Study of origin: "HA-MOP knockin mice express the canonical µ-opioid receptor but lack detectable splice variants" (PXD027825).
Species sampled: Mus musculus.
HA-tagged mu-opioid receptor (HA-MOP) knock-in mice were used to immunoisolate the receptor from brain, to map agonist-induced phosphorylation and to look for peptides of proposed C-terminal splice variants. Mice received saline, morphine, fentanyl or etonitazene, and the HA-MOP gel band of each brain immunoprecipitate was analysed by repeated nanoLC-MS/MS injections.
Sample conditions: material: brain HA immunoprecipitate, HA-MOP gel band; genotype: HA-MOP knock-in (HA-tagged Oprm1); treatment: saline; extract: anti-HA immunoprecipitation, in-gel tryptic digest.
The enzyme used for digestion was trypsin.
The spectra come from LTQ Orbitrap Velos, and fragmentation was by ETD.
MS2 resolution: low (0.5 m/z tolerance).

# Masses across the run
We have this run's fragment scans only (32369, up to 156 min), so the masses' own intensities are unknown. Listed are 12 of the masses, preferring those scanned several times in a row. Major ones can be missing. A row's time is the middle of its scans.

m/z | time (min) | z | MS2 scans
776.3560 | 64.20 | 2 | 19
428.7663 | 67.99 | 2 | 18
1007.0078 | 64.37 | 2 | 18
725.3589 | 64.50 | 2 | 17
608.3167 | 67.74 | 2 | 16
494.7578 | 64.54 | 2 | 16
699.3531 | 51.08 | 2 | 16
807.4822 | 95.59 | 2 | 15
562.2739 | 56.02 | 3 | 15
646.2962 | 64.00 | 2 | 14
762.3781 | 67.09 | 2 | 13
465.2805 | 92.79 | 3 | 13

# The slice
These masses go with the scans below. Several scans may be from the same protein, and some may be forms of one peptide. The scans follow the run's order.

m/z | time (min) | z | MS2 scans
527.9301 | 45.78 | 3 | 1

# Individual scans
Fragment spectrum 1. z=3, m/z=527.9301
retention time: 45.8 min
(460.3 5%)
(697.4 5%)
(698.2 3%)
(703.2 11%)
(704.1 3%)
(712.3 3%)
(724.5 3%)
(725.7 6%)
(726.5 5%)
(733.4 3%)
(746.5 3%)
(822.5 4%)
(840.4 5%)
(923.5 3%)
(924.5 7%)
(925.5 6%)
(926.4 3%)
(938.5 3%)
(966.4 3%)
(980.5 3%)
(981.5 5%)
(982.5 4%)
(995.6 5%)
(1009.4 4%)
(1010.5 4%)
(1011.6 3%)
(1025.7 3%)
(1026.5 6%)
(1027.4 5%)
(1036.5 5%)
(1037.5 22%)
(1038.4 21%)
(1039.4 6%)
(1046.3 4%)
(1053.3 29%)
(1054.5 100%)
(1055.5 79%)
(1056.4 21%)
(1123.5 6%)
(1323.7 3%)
Peak labels: -
Ranked matches: no reliable match

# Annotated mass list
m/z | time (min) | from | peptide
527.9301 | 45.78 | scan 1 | unlabelled